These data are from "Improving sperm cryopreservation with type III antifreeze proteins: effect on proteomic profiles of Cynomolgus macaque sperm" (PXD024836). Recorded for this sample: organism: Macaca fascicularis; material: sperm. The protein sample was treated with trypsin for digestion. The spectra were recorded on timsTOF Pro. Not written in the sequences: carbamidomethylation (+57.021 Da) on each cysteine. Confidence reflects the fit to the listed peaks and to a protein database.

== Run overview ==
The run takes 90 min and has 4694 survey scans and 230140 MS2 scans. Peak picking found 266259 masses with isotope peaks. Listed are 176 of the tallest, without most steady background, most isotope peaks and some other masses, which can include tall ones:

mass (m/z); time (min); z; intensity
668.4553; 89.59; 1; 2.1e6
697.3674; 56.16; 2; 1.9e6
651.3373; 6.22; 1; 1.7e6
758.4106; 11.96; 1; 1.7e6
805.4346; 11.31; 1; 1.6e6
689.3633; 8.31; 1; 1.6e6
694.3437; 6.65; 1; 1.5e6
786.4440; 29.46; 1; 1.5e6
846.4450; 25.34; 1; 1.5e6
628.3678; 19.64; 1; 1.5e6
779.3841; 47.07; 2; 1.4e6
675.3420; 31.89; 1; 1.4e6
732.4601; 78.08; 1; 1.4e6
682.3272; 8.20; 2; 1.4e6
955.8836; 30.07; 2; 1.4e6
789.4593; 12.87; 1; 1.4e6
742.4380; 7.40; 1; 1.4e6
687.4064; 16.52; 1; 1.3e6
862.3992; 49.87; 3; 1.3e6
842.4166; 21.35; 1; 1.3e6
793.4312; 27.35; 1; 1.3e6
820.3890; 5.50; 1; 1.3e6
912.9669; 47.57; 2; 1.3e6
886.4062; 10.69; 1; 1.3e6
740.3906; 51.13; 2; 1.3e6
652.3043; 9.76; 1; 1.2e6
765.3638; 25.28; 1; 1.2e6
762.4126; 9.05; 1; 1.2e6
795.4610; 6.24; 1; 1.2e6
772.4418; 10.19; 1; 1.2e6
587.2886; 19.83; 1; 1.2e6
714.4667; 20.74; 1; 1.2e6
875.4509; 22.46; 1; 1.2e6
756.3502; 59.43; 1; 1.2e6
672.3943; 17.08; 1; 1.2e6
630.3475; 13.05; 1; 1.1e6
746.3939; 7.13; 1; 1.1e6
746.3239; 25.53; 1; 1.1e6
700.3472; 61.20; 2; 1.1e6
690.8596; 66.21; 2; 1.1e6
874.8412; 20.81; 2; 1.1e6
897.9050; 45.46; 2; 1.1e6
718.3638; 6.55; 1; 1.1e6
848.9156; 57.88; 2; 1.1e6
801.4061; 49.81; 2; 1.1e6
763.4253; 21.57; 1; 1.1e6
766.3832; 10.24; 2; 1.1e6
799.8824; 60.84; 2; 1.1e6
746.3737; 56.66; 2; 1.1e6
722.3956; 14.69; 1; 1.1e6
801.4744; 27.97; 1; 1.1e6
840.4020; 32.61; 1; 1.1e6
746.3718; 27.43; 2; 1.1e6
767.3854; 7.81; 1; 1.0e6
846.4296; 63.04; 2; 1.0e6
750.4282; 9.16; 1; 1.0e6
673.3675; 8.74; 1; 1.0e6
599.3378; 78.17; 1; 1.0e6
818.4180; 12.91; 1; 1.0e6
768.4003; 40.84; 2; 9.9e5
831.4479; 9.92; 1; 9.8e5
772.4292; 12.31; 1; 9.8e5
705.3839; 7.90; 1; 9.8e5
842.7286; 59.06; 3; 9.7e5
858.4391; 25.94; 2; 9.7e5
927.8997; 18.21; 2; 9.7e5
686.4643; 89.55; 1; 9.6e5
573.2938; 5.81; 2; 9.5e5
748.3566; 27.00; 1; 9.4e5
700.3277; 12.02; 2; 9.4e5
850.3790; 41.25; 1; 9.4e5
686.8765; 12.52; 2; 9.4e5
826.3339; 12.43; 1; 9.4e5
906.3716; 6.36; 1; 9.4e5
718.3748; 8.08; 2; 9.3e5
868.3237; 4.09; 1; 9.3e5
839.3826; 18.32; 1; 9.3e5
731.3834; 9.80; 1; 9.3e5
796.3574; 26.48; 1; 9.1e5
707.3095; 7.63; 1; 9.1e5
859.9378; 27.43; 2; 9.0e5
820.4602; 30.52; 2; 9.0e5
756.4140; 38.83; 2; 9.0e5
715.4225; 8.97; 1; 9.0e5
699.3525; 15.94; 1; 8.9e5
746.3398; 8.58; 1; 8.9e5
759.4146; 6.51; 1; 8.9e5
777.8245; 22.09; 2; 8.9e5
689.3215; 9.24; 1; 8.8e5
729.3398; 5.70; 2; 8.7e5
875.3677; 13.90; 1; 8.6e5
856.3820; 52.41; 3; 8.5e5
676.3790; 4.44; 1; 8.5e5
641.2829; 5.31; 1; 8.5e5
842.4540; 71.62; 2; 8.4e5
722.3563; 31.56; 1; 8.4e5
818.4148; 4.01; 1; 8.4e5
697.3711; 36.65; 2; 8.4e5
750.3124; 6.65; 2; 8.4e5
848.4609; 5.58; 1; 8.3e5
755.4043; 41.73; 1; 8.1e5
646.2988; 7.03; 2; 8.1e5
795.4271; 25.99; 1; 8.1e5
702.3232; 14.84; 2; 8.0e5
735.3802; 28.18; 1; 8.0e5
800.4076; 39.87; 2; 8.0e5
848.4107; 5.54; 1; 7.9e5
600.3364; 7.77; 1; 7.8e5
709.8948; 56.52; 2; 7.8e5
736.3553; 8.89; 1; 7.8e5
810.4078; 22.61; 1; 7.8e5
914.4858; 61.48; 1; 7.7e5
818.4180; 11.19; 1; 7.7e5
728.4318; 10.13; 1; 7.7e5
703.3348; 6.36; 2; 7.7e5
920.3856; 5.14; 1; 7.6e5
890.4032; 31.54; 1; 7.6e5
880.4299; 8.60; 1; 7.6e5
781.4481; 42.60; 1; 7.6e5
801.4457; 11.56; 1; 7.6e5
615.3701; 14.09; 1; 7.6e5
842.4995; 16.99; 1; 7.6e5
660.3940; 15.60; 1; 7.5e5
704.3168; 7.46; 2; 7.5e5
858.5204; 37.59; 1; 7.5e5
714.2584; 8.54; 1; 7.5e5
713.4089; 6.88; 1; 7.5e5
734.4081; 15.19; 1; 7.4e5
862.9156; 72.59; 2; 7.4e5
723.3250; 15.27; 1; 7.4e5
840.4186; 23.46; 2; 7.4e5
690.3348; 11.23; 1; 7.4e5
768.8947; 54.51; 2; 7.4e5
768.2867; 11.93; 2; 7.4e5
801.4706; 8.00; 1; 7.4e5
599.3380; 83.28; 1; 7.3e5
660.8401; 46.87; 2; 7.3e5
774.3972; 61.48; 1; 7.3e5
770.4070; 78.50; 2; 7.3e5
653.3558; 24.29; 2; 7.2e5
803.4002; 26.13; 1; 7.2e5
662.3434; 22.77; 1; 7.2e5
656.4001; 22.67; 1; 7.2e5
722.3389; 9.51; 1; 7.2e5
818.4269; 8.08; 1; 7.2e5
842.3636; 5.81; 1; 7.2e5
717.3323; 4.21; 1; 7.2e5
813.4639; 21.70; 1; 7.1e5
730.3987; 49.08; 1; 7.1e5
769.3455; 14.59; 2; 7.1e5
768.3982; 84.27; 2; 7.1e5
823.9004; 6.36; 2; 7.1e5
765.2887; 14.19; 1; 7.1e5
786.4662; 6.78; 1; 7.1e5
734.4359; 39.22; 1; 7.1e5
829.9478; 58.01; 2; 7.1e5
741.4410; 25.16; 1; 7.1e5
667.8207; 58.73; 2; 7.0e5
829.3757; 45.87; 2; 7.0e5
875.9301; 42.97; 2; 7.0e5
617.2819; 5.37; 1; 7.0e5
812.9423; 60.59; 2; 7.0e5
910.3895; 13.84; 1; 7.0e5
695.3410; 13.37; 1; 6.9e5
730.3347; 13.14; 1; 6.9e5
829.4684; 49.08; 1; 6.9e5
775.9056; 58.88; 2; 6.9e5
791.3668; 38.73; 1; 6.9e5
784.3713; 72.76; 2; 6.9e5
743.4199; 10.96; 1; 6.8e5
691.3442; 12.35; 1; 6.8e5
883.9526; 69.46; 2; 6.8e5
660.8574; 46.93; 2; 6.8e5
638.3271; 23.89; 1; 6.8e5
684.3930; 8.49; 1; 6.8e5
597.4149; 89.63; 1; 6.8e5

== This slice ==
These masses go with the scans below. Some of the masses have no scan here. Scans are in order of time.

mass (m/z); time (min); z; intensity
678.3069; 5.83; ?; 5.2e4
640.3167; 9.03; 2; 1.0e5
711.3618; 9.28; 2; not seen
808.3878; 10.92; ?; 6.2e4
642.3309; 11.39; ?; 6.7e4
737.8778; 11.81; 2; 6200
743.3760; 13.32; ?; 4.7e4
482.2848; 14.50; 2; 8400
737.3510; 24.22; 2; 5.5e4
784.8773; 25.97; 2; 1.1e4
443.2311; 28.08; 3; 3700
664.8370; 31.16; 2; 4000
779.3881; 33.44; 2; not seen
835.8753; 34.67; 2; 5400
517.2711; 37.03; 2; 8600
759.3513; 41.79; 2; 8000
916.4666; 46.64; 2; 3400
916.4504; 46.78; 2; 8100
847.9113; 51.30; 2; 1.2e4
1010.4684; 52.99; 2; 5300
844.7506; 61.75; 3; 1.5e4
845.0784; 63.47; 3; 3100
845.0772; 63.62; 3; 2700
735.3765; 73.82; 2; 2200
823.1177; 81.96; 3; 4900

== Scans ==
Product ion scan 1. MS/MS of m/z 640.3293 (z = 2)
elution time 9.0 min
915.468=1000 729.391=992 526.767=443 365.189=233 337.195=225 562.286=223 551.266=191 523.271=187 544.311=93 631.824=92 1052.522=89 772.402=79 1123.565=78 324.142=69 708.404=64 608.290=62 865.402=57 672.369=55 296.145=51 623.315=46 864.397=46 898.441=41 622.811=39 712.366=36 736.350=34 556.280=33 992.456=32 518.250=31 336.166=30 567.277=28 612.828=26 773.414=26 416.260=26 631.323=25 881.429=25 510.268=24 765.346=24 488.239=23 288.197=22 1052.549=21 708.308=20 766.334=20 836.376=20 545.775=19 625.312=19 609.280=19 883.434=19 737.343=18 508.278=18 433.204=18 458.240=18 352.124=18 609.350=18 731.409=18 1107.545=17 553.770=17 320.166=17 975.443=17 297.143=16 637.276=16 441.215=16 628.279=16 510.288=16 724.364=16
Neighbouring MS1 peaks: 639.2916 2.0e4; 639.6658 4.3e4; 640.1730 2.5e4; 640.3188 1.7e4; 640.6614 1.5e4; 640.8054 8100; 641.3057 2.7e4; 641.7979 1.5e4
Proposed peptide: GVAHWGQQQIR
Confidence: 0.99
Runners-up: n/a
Peak annotations:
y2	288.197
internal HW-CO	296.145
internal HW	324.142
a4	337.195
b4	365.189
y3	416.260
y7++	458.240
y8-NH3++	518.250
a5	523.271
y8++	526.767
y4	544.311
b5	551.266
y9-NH3++	553.770
y9++	562.286
b6	608.290
precursor-H2O++	631.323
precursor-NH3++	631.824
y5	672.369
y6-NH3	712.366
y6	729.391
b7	736.350
b8	864.397
y7-NH3	898.441
y7	915.468
b9-NH3	975.443
b9	992.456
y8	1052.522
y9	1123.565

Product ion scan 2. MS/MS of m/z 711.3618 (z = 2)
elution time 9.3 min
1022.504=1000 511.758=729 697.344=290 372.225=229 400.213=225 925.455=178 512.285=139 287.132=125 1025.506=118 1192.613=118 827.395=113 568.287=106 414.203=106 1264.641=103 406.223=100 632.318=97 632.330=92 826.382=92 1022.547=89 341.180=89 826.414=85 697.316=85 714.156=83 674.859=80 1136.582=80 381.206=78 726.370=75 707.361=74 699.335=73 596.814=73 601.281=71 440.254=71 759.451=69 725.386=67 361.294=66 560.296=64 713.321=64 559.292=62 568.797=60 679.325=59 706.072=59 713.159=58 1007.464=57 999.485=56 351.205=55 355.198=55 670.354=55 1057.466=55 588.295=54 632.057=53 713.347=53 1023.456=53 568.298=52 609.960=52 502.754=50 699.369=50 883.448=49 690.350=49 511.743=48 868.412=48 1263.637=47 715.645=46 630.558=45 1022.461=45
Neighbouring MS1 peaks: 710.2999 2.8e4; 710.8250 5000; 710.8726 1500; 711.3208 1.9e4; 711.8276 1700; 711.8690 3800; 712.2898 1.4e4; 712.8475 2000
Proposed peptide: SAAGLPVEHHTFR
Confidence: 0.99
Runners-up: n/a
Peak annotations:
b4	287.132
b5	400.213
y8-H2O++	502.754
y8++	511.758
y9-H2O++	559.292
y4	560.296
y9++	568.298
y9++ iso1	568.797
y10-NH3++	588.295
y10++	596.814
y11++	632.330
y5-H2O	679.325
y5	697.344
b8-H2O	707.361
b8	725.386
y6	826.382
y7	925.455
b10	999.485
y8	1022.504
y10	1192.613
y11	1263.637

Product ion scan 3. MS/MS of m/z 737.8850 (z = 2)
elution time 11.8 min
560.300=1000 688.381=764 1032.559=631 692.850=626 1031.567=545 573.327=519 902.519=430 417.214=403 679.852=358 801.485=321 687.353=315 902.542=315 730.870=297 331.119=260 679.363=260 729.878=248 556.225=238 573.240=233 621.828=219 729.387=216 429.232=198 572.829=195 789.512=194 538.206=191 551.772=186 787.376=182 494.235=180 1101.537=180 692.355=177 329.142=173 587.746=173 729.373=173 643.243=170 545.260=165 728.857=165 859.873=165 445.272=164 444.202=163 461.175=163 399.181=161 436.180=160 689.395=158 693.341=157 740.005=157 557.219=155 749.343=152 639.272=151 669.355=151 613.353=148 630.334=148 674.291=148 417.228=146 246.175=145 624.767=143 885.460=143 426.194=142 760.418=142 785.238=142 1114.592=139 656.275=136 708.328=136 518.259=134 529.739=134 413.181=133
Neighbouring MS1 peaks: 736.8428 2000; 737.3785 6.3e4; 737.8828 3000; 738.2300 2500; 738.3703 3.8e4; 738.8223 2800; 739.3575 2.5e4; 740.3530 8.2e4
Proposed peptide: TNDIETLKGEQVK
Confidence: 0.99
Runners-up: n/a
Peak annotations:
y2	246.175
b3	331.119
b4-H2O	426.194
b4	444.202
b5-NH3	556.225
y5	560.300
y10++	572.829
b5	573.240
y11-NH3++	621.828
y11++	630.334
b6-H2O	656.275
b6	674.291
y12++	687.353
y6	688.381
precursor-NH3++	729.373
precursor-NH3++ iso1	729.878
b7	787.376
y7	801.485
y8	902.542
y9	1031.567
b10	1101.537

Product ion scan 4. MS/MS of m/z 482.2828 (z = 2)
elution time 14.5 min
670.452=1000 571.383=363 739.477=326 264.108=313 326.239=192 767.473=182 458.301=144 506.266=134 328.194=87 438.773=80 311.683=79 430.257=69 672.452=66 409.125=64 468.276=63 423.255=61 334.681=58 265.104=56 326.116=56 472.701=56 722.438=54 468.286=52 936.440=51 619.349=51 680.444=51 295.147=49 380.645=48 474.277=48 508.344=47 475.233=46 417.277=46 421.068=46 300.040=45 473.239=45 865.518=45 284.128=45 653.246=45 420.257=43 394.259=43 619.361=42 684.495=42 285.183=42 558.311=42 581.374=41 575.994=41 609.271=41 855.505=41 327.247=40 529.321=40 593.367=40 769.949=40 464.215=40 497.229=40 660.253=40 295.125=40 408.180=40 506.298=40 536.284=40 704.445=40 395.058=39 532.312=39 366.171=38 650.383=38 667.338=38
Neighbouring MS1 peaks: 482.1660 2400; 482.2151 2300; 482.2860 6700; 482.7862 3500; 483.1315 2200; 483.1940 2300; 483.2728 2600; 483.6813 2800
Proposed peptide: SHS[-18.0106]VILLGR
Confidence: 0.90
Runners-up: n/a
Peak annotations:
internal VIL	326.239
y3-NH3	328.194
y8-NH3++	430.257
y8++	438.773
y4	458.301
b5	506.266
y5	571.383
b6	619.361
y6	670.452
y7-NH3	722.438
y7	739.477

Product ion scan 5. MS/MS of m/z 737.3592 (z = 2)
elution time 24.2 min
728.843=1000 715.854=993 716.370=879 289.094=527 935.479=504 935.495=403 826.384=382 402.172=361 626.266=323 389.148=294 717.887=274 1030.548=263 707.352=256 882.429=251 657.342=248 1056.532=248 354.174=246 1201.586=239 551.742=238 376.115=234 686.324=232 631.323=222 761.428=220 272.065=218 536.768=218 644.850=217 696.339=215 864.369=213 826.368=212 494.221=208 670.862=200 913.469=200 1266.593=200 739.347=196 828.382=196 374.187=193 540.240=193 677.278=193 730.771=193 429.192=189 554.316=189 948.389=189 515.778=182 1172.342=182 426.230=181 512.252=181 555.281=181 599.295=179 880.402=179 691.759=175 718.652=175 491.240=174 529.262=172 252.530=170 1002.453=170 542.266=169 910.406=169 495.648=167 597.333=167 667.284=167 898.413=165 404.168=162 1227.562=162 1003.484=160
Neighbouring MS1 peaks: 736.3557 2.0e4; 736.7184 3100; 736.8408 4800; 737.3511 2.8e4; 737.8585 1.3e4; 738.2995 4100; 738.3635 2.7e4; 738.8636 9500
Proposed peptide: no peptide assigned

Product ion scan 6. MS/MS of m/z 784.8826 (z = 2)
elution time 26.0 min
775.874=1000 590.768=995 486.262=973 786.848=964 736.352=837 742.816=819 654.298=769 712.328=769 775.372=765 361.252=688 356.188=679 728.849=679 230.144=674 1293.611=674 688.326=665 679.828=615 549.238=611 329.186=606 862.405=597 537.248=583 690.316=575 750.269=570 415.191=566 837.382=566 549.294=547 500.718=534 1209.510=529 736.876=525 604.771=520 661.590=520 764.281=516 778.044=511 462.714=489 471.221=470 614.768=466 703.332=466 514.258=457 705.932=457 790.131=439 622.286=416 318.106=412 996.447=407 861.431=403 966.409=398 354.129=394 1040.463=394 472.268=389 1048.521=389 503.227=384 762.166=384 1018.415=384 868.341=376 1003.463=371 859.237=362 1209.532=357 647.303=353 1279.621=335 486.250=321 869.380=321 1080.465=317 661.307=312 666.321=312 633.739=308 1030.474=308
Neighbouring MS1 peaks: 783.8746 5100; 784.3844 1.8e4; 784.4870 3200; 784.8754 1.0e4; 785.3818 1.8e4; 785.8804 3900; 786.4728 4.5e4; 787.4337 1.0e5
Proposed peptide: PPGYVGHEEGGQLTK
Confidence: 0.99
Runners-up: n/a
Peak annotations:
y2-H2O	230.144
internal GGQL	356.188
y3	361.252
b4	415.191
y4-NH3	472.268
b10-H2O++	503.227
b5	514.258
b12++	604.771
b13++	661.307
b7-H2O	690.316
b14-NH3++	703.332
y14++	736.352
precursor-H2O++	775.874
b8	837.382
y8	861.431
b9	966.409
b11	1080.465

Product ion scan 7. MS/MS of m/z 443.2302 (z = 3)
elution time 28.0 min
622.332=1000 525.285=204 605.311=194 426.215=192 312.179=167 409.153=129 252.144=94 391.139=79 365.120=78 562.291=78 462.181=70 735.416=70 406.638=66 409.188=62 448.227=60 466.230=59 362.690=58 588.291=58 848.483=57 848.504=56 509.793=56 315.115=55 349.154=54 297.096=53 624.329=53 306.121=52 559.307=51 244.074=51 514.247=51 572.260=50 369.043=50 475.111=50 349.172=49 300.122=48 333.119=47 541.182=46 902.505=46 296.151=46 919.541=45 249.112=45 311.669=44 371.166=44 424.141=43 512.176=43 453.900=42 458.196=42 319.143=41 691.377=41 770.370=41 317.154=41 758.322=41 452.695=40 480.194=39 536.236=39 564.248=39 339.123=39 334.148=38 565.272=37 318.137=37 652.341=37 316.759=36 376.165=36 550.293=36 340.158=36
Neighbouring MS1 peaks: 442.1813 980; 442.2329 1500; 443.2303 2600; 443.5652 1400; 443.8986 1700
Proposed peptide: FCTALLPVNHR
Confidence: 0.99
Runners-up: n/a
Peak annotations:
y5++	311.669
y2	312.179
internal CTA	333.119
b3-H2O	391.139
b3	409.153
y3-NH3	409.188
y3	426.215
internal PVNH	448.227
b4-H2O	462.181
b4	480.194
y4	525.285
y5-NH3	605.311
y5	622.332
y6	735.416
y7	848.504
y8-NH3	902.505
y8	919.541

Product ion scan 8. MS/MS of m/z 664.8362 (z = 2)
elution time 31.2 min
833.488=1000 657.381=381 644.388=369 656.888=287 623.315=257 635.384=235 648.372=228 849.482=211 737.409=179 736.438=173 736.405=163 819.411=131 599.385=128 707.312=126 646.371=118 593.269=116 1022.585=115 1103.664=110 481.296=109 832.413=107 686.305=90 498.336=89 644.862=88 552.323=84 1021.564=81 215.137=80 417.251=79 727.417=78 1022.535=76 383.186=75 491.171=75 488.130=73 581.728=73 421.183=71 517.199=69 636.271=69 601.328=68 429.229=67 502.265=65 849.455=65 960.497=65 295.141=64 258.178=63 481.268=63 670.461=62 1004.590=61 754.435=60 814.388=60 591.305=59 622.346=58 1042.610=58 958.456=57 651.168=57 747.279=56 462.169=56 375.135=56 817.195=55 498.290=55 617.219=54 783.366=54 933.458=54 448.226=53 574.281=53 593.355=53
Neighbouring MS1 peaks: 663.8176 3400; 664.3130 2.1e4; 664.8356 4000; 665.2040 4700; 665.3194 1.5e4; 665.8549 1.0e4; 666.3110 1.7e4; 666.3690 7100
Against scan 7, the neutral mass is about 0.99 Da heavier. Shifted by that mass: scan 7's y5 to 623.315, y6 to 736.405, y7 to 849.482.
Proposed peptide: FCTALLPVN[+0.9840]HR
Confidence: 0.65
Runners-up: none of these (0.35)
Peak annotations:
b4-H2O	462.169
y10++	591.305
b5	593.269
y5	623.315
y6	736.405
y7	849.482
y9	1021.564

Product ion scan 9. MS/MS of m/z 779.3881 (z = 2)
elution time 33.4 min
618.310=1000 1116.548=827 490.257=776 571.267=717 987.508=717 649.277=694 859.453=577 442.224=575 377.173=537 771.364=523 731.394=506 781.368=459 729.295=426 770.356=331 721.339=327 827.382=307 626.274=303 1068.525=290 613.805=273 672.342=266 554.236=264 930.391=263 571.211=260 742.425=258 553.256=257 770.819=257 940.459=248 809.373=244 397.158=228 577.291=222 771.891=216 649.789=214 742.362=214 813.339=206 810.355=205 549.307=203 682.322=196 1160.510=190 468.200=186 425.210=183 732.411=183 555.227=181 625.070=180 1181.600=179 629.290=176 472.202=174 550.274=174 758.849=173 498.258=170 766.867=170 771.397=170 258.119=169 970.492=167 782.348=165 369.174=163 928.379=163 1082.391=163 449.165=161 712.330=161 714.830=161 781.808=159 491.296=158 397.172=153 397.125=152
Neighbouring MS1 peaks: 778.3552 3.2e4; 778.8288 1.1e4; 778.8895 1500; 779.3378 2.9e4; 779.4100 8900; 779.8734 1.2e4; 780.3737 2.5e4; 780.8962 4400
Proposed peptide: VDVQEQQLQISDR
Confidence: 0.99
Runners-up: n/a
Peak annotations:
y3	377.173
b4	442.224
internal DVQE	472.202
y4	490.257
internal QQLQ	498.258
y9-NH3++	550.274
b5-H2O	553.256
b5-NH3	554.236
b5	571.267
y10-H2O++	613.805
y5	618.310
y11++	672.342
y12-NH3++	721.339
y6	731.394
b7-H2O	809.373
b7-NH3	810.355
b7	827.382
y7	859.453
b8	940.459
y8-NH3	970.492
y8	987.508
b9	1068.525
y9	1116.548
b10	1181.600

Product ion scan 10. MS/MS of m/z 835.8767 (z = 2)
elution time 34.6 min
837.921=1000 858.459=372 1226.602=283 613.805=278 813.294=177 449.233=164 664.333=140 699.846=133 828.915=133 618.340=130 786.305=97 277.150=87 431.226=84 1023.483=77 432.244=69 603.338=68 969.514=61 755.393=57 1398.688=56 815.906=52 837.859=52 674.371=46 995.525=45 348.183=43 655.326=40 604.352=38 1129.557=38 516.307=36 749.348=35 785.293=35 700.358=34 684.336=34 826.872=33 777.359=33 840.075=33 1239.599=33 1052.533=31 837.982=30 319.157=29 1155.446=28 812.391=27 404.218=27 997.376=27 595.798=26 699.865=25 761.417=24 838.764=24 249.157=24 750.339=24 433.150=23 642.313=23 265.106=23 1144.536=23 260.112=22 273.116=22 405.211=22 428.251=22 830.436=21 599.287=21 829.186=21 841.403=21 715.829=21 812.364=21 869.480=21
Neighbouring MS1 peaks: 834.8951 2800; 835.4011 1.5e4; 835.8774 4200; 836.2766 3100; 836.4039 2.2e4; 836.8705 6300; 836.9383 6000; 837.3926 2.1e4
Proposed peptide: [+42.0106]-MMQGEGHPSASLIDR
Confidence: 0.99
Runners-up: n/a
Peak annotations:
y2-NH3	273.116
b3	433.150
y4	516.307
y5	603.338
y6	674.371
y14++	749.348
y7	761.417
a7	785.293
b7	813.294
precursor-H2O++	826.872
y8	858.459
y9	995.525
b9	997.376
y10	1052.533
b11	1155.446

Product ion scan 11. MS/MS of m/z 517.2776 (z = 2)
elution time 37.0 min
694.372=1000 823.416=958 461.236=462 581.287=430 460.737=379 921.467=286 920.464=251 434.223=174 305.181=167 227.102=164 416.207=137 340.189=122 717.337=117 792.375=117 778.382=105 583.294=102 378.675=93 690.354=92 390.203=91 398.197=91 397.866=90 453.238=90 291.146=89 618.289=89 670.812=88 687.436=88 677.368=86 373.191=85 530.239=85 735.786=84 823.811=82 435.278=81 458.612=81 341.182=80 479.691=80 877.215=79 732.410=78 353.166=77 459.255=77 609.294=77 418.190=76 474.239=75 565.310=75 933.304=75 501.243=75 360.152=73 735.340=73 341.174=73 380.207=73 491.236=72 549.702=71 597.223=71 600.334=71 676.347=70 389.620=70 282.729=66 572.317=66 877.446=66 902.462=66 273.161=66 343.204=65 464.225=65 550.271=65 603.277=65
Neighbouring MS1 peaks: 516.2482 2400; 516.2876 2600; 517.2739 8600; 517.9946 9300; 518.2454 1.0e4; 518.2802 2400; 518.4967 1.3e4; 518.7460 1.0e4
Proposed peptide: LPELFETGK
Confidence: 0.99
Runners-up: n/a
Peak annotations:
internal PE	227.102
y5++	291.146
y3	305.181
b3	340.189
y4-H2O	416.207
y4	434.223
y8++	460.737
y5	581.287
b5	600.334
y6	694.372
internal PELFET	717.337
y7	823.416
y8-H2O	902.462
y8	920.464
y8 iso1	921.467

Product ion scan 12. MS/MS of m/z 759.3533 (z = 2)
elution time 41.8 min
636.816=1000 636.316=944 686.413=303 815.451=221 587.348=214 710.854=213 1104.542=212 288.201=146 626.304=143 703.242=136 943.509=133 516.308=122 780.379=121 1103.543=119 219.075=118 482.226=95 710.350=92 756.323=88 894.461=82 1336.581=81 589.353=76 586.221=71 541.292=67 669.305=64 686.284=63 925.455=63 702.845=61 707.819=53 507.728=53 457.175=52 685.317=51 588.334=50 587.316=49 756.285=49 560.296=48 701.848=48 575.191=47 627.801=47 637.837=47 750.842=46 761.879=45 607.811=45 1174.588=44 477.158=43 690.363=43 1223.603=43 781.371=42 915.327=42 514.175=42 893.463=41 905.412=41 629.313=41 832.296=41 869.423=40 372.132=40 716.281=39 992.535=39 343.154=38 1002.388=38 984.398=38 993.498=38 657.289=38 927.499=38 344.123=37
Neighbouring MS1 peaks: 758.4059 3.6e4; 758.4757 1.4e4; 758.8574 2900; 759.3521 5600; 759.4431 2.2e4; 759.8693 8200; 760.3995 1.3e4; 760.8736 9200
Proposed peptide: DMPACQEVALDIR
Confidence: 0.99
Runners-up: n/a
Peak annotations:
a2	219.075
y2	288.201
b3	344.123
y4	516.308
b5	575.191
internal PACQE	586.221
y5	587.348
y11-NH3++	627.801
y11++	636.316
y11++ iso1	636.816
y6	686.413
y12++	701.848
b6	703.242
precursor-NH3++	750.842
y7	815.451
b7	832.296
y8	943.509
b9-H2O	984.398
b9	1002.388
y9	1103.543
y10	1174.588

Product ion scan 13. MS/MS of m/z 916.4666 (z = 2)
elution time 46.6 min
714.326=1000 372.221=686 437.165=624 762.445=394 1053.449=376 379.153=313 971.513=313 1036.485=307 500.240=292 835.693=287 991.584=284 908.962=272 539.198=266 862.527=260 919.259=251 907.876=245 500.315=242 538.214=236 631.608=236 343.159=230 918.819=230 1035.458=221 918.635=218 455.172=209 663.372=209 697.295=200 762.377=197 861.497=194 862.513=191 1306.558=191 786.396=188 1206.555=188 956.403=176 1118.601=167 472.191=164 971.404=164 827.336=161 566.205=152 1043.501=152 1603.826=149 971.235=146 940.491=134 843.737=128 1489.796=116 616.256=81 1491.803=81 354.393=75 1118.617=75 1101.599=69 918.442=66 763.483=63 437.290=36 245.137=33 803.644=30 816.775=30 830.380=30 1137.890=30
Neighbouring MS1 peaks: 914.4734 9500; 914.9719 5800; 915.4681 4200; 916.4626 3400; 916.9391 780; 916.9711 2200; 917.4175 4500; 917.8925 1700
Proposed peptide: DNLEELEQVVYKPQK
Confidence: 0.90
Runners-up: n/a
Peak annotations:
b3	343.159
y3	372.221
b4-NH3	455.172
y4	500.315
y5	663.372
b6-NH3	697.295
b6	714.326
y6	762.445
y9-NH3	1101.599
y9	1118.617
y12	1489.796

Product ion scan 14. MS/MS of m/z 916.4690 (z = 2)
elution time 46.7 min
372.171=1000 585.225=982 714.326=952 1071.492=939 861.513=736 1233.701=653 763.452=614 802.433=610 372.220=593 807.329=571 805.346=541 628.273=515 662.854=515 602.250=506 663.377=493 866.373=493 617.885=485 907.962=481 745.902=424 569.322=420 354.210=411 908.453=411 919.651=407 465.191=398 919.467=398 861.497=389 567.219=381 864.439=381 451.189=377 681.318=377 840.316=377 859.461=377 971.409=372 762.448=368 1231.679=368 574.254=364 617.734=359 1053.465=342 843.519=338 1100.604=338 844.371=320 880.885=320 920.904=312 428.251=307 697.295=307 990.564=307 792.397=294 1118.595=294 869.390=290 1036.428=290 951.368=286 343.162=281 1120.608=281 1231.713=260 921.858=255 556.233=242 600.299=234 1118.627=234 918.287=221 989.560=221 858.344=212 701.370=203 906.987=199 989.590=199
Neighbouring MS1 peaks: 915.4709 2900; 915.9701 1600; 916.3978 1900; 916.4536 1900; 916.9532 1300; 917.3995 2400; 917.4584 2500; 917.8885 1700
The same precursor as scan 13 and at about the same time. Shared peaks include that scan's b3, b6, y3, y5, y6 and y9.
Proposed peptide: DNLEELEQVVYKPQK
Confidence: 0.99
Runners-up: n/a
Peak annotations:
b3	343.162
y3-H2O	354.210
y3	372.220
y5	663.377
b6-NH3	697.295
b6	714.326
y6	762.448
y7	861.513
precursor-NH3++	907.962
y8	989.590
b9-NH3	1053.465
y9-H2O	1100.604
y9	1118.627
y10	1231.713

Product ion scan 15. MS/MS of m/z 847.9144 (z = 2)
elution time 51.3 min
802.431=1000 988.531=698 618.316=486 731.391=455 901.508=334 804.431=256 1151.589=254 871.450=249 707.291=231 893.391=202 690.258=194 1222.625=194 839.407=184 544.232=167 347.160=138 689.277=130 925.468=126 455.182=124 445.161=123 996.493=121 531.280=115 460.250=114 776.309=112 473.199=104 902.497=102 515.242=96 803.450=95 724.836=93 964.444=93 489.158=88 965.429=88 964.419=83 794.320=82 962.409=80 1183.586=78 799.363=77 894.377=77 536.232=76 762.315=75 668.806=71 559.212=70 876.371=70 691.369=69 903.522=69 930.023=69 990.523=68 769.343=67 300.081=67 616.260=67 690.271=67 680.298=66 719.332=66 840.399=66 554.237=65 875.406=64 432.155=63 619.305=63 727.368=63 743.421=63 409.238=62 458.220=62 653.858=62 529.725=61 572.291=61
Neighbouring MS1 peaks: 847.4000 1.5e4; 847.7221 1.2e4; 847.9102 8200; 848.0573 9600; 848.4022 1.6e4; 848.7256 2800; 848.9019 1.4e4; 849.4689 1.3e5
Proposed peptide: VGNSDAYSVALSALGDR
Confidence: 0.99
Runners-up: n/a
Peak annotations:
y3	347.160
b5-H2O	455.182
y4	460.250
b5	473.199
y5	531.280
b6	544.232
y6	618.316
b7-H2O	689.277
b7-NH3	690.271
b7	707.291
y7	731.391
b8-H2O	776.309
b8	794.320
y8	802.431
precursor-NH3++	839.407
b9-NH3	876.371
b9	893.391
y9	901.508
b10	964.444
y10	988.531
y11	1151.589
y12	1222.625

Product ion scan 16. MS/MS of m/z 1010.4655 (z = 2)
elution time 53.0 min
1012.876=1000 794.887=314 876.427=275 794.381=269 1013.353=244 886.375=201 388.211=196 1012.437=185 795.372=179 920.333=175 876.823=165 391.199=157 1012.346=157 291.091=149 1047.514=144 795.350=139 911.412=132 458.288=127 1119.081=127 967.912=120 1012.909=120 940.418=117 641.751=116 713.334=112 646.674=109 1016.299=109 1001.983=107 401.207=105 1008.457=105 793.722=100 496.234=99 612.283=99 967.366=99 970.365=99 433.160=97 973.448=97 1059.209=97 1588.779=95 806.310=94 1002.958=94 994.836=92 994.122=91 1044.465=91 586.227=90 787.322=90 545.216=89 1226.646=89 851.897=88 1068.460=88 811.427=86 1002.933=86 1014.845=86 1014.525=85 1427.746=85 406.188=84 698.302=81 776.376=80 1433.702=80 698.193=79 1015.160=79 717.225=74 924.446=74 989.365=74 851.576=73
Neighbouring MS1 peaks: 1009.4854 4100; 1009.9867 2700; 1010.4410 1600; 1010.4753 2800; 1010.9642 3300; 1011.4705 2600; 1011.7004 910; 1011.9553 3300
Proposed peptide: GDPYPQEVSATVQNVMER
Confidence: 0.90
Runners-up: n/a
Peak annotations:
y6	776.376
b7	787.322
y14++	794.381
y14++ iso1	794.887
b8	886.375
y16++	924.446
y17-NH3++	973.448
b10	1044.465
y9	1047.514

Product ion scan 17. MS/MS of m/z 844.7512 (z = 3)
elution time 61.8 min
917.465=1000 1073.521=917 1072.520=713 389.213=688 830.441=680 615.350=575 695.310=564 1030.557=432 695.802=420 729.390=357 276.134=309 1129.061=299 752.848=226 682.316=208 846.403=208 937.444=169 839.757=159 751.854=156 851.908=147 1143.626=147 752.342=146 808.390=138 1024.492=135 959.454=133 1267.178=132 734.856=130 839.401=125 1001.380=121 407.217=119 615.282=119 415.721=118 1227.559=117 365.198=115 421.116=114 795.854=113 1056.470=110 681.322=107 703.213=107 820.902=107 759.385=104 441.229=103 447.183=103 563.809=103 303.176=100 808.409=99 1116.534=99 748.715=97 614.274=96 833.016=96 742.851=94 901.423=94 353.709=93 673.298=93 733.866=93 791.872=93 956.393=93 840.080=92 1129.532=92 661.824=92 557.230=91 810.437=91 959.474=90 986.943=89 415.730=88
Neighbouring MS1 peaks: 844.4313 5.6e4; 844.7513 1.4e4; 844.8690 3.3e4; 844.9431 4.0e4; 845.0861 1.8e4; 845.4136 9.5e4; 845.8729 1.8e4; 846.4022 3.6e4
Proposed peptide: FQLPDWHTNSYLLSTNAQLQR
Confidence: 0.90
Runners-up: n/a
Peak annotations:
b2	276.134
y2	303.176
y6++	365.198
b3	389.213
y7-NH3++	407.217
y7++	415.730
y10-NH3++	563.809
y5	615.350
b11++	695.310
y6	729.390
b12-H2O++	742.851
b12++	751.854
b13++	808.390
y7	830.441
b14++	851.908
y8	917.465
b16++	959.454
y9	1030.557
y18++	1072.520
y19++	1129.061
y10	1143.626

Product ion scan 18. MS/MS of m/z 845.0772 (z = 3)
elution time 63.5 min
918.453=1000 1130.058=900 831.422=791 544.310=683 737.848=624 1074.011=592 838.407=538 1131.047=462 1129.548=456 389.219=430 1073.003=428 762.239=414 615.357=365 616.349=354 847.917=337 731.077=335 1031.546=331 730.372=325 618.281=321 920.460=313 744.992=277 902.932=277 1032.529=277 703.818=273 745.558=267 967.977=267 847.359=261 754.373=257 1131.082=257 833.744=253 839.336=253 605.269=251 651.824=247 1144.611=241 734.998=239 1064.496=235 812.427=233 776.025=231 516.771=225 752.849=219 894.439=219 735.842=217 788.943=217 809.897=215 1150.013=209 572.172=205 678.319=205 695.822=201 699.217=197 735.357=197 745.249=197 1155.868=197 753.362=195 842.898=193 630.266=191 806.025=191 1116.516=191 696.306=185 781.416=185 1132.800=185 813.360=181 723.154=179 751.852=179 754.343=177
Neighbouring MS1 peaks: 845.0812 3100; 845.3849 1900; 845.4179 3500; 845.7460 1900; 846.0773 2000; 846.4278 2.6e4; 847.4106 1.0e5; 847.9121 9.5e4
Compared with scan 17, this peptide measures about 0.98 Da heavier. Shared peaks include scan 17's b3, b12++ and y5. Shifted by that mass: that scan's y6 to 730.372, y7 to 831.422, y8 to 918.453, y9 to 1031.546, y10 to 1144.611.
Proposed peptide: FQLPDWHTNSYLLSTN[+0.9840]AQLQR
Confidence: 0.90
Runners-up: n/a
Peak annotations:
b3	389.219
y4	544.310
b10-NH3++	605.269
y5	615.357
y6	730.372
b12++	751.852
y7	831.422
b14-H2O++	842.898
y8	918.453
y9	1031.546
y18-NH3++	1064.496
y18++	1073.003
y19++	1129.548
y19++ iso1	1130.058
y10	1144.611

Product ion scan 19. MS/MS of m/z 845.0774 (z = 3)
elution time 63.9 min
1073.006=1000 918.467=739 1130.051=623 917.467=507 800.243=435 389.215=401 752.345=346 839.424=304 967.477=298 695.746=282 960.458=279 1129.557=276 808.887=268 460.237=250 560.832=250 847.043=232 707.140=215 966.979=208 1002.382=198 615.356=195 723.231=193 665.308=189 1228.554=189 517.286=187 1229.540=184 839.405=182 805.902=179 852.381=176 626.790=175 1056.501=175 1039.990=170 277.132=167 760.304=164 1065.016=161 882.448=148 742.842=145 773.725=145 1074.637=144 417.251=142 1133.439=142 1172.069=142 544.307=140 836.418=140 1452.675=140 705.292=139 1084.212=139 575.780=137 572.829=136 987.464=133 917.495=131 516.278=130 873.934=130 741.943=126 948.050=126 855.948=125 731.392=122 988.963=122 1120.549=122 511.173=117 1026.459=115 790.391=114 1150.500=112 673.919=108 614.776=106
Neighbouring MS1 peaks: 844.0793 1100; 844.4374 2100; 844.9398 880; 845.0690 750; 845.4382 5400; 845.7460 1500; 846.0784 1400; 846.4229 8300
Proposed peptide: FQLPDWHTN[+0.9840]SYLLSTNAQLQR
Confidence: 0.45
Runners-up: none of these (0.55)
Peak annotations:
b3	389.215
y4	544.307
y5	615.356
b12++	752.345
b13++	808.887
precursor-NH3+++	839.405
y15++	873.934
y8	917.467
y16++	966.979
y16++ iso1	967.477
y18++	1073.006
y19-H2O++	1120.549
y19++	1129.557
y19++ iso1	1130.051

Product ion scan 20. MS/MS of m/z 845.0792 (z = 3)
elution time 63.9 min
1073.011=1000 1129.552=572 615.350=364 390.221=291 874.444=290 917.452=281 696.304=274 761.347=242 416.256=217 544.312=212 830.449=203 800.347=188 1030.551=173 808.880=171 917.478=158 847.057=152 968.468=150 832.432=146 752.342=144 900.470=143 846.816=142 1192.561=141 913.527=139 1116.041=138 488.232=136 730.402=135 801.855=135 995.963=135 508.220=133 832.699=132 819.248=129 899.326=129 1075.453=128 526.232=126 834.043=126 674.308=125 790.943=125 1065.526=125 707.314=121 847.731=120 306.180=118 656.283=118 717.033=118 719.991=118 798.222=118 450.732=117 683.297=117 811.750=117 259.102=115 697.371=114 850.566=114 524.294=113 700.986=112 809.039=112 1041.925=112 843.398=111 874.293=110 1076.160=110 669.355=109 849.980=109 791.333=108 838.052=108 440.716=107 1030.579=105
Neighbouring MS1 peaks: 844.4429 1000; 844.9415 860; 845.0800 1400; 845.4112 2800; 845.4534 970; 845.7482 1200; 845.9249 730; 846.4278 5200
The same precursor as scan 18 and at about the same time. A modification may sit on another residue here, which would move the fragments between the two sites. The peaks in common include scan 18's y4, y5, y18++ and y19++.
Proposed peptide: FQLPDWHTN[+0.9840]SYLLSTNAQLQR
Confidence: 0.90
Runners-up: n/a
Peak annotations:
b2-NH3	259.102
y3	416.256
y8-NH3++	450.732
y4	544.312
y5	615.350
y12++	697.371
b12++	752.342
b13++	808.880
y7	830.449
b14-H2O++	843.398
y8	917.478
y9	1030.551
y18++	1073.011
b19++	1116.041
y19++	1129.552

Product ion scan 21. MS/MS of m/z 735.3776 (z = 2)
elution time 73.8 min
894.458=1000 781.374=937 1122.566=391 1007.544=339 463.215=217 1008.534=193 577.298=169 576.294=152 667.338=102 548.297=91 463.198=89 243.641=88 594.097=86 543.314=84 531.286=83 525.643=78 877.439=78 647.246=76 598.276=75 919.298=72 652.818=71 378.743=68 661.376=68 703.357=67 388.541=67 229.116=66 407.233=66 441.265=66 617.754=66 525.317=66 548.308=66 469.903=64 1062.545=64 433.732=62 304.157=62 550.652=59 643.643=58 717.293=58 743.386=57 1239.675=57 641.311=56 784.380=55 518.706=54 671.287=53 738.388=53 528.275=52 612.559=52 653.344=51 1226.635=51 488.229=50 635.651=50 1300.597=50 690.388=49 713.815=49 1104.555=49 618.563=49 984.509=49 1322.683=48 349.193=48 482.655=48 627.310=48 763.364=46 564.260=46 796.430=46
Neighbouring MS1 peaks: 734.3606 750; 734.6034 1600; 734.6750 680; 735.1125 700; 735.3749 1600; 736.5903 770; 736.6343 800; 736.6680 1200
Proposed peptide: FSLDLLNSYLER
Confidence: 0.99
Runners-up: n/a
Peak annotations:
internal LD	229.116
y2	304.157
b4	463.215
b5	576.294
y5	667.338
y6-H2O	763.364
y6	781.374
y7-NH3	877.439
y7	894.458
y8	1007.544
y9-H2O	1104.555
y9	1122.566
y11	1322.683

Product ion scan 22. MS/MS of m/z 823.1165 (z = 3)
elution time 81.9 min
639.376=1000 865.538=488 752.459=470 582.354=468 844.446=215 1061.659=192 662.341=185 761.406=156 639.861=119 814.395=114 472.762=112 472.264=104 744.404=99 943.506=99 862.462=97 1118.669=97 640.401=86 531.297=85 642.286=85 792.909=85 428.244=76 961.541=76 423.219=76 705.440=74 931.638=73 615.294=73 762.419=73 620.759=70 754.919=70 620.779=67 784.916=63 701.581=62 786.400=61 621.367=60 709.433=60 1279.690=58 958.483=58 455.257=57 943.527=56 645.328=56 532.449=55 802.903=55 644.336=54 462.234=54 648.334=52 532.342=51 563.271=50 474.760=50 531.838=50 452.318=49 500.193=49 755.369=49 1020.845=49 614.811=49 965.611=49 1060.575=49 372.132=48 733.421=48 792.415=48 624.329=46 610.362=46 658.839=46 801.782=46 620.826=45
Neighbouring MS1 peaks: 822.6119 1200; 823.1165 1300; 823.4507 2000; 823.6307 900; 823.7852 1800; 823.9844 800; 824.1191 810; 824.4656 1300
Proposed peptide: FSSAVGLVTVVECGPVLLGPPLAGK
Confidence: 0.90
Runners-up: n/a
Peak annotations:
y6	582.354
y7	639.376
y13++	639.861
b7-H2O	644.336
b7	662.341
a8	733.421
y8	752.459
b8	761.406
b9-H2O	844.446
b9	862.462
y9	865.538
b10-H2O	943.527
b10	961.541
b11	1060.575
y11	1061.659
y12	1118.669

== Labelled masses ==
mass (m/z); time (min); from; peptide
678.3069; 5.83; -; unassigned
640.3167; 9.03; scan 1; GVAHWGQQQIR
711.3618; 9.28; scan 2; SAAGLPVEHHTFR
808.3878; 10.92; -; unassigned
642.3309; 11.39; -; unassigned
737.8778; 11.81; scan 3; TNDIETLKGEQVK
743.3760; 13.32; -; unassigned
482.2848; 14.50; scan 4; SHS[-18.0106]VILLGR
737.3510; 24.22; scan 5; unassigned
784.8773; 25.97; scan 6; PPGYVGHEEGGQLTK
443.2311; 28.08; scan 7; FCTALLPVNHR
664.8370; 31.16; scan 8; FCTALLPVN[+0.9840]HR (uncertain)
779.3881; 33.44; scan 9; VDVQEQQLQISDR
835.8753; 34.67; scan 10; [+42.0106]-MMQGEGHPSASLIDR
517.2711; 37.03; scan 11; LPELFETGK
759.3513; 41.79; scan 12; DMPACQEVALDIR
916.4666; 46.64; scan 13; DNLEELEQVVYKPQK
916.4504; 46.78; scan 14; DNLEELEQVVYKPQK
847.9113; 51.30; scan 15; VGNSDAYSVALSALGDR
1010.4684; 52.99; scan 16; GDPYPQEVSATVQNVMER
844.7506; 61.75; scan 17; FQLPDWHTNSYLLSTNAQLQR
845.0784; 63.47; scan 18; FQLPDWHTNSYLLSTN[+0.9840]AQLQR
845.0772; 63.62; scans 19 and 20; FQLPDWHTN[+0.9840]SYLLSTNAQLQR
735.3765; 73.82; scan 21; FSLDLLNSYLER
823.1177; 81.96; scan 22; FSSAVGLVTVVECGPVLLGPPLAGK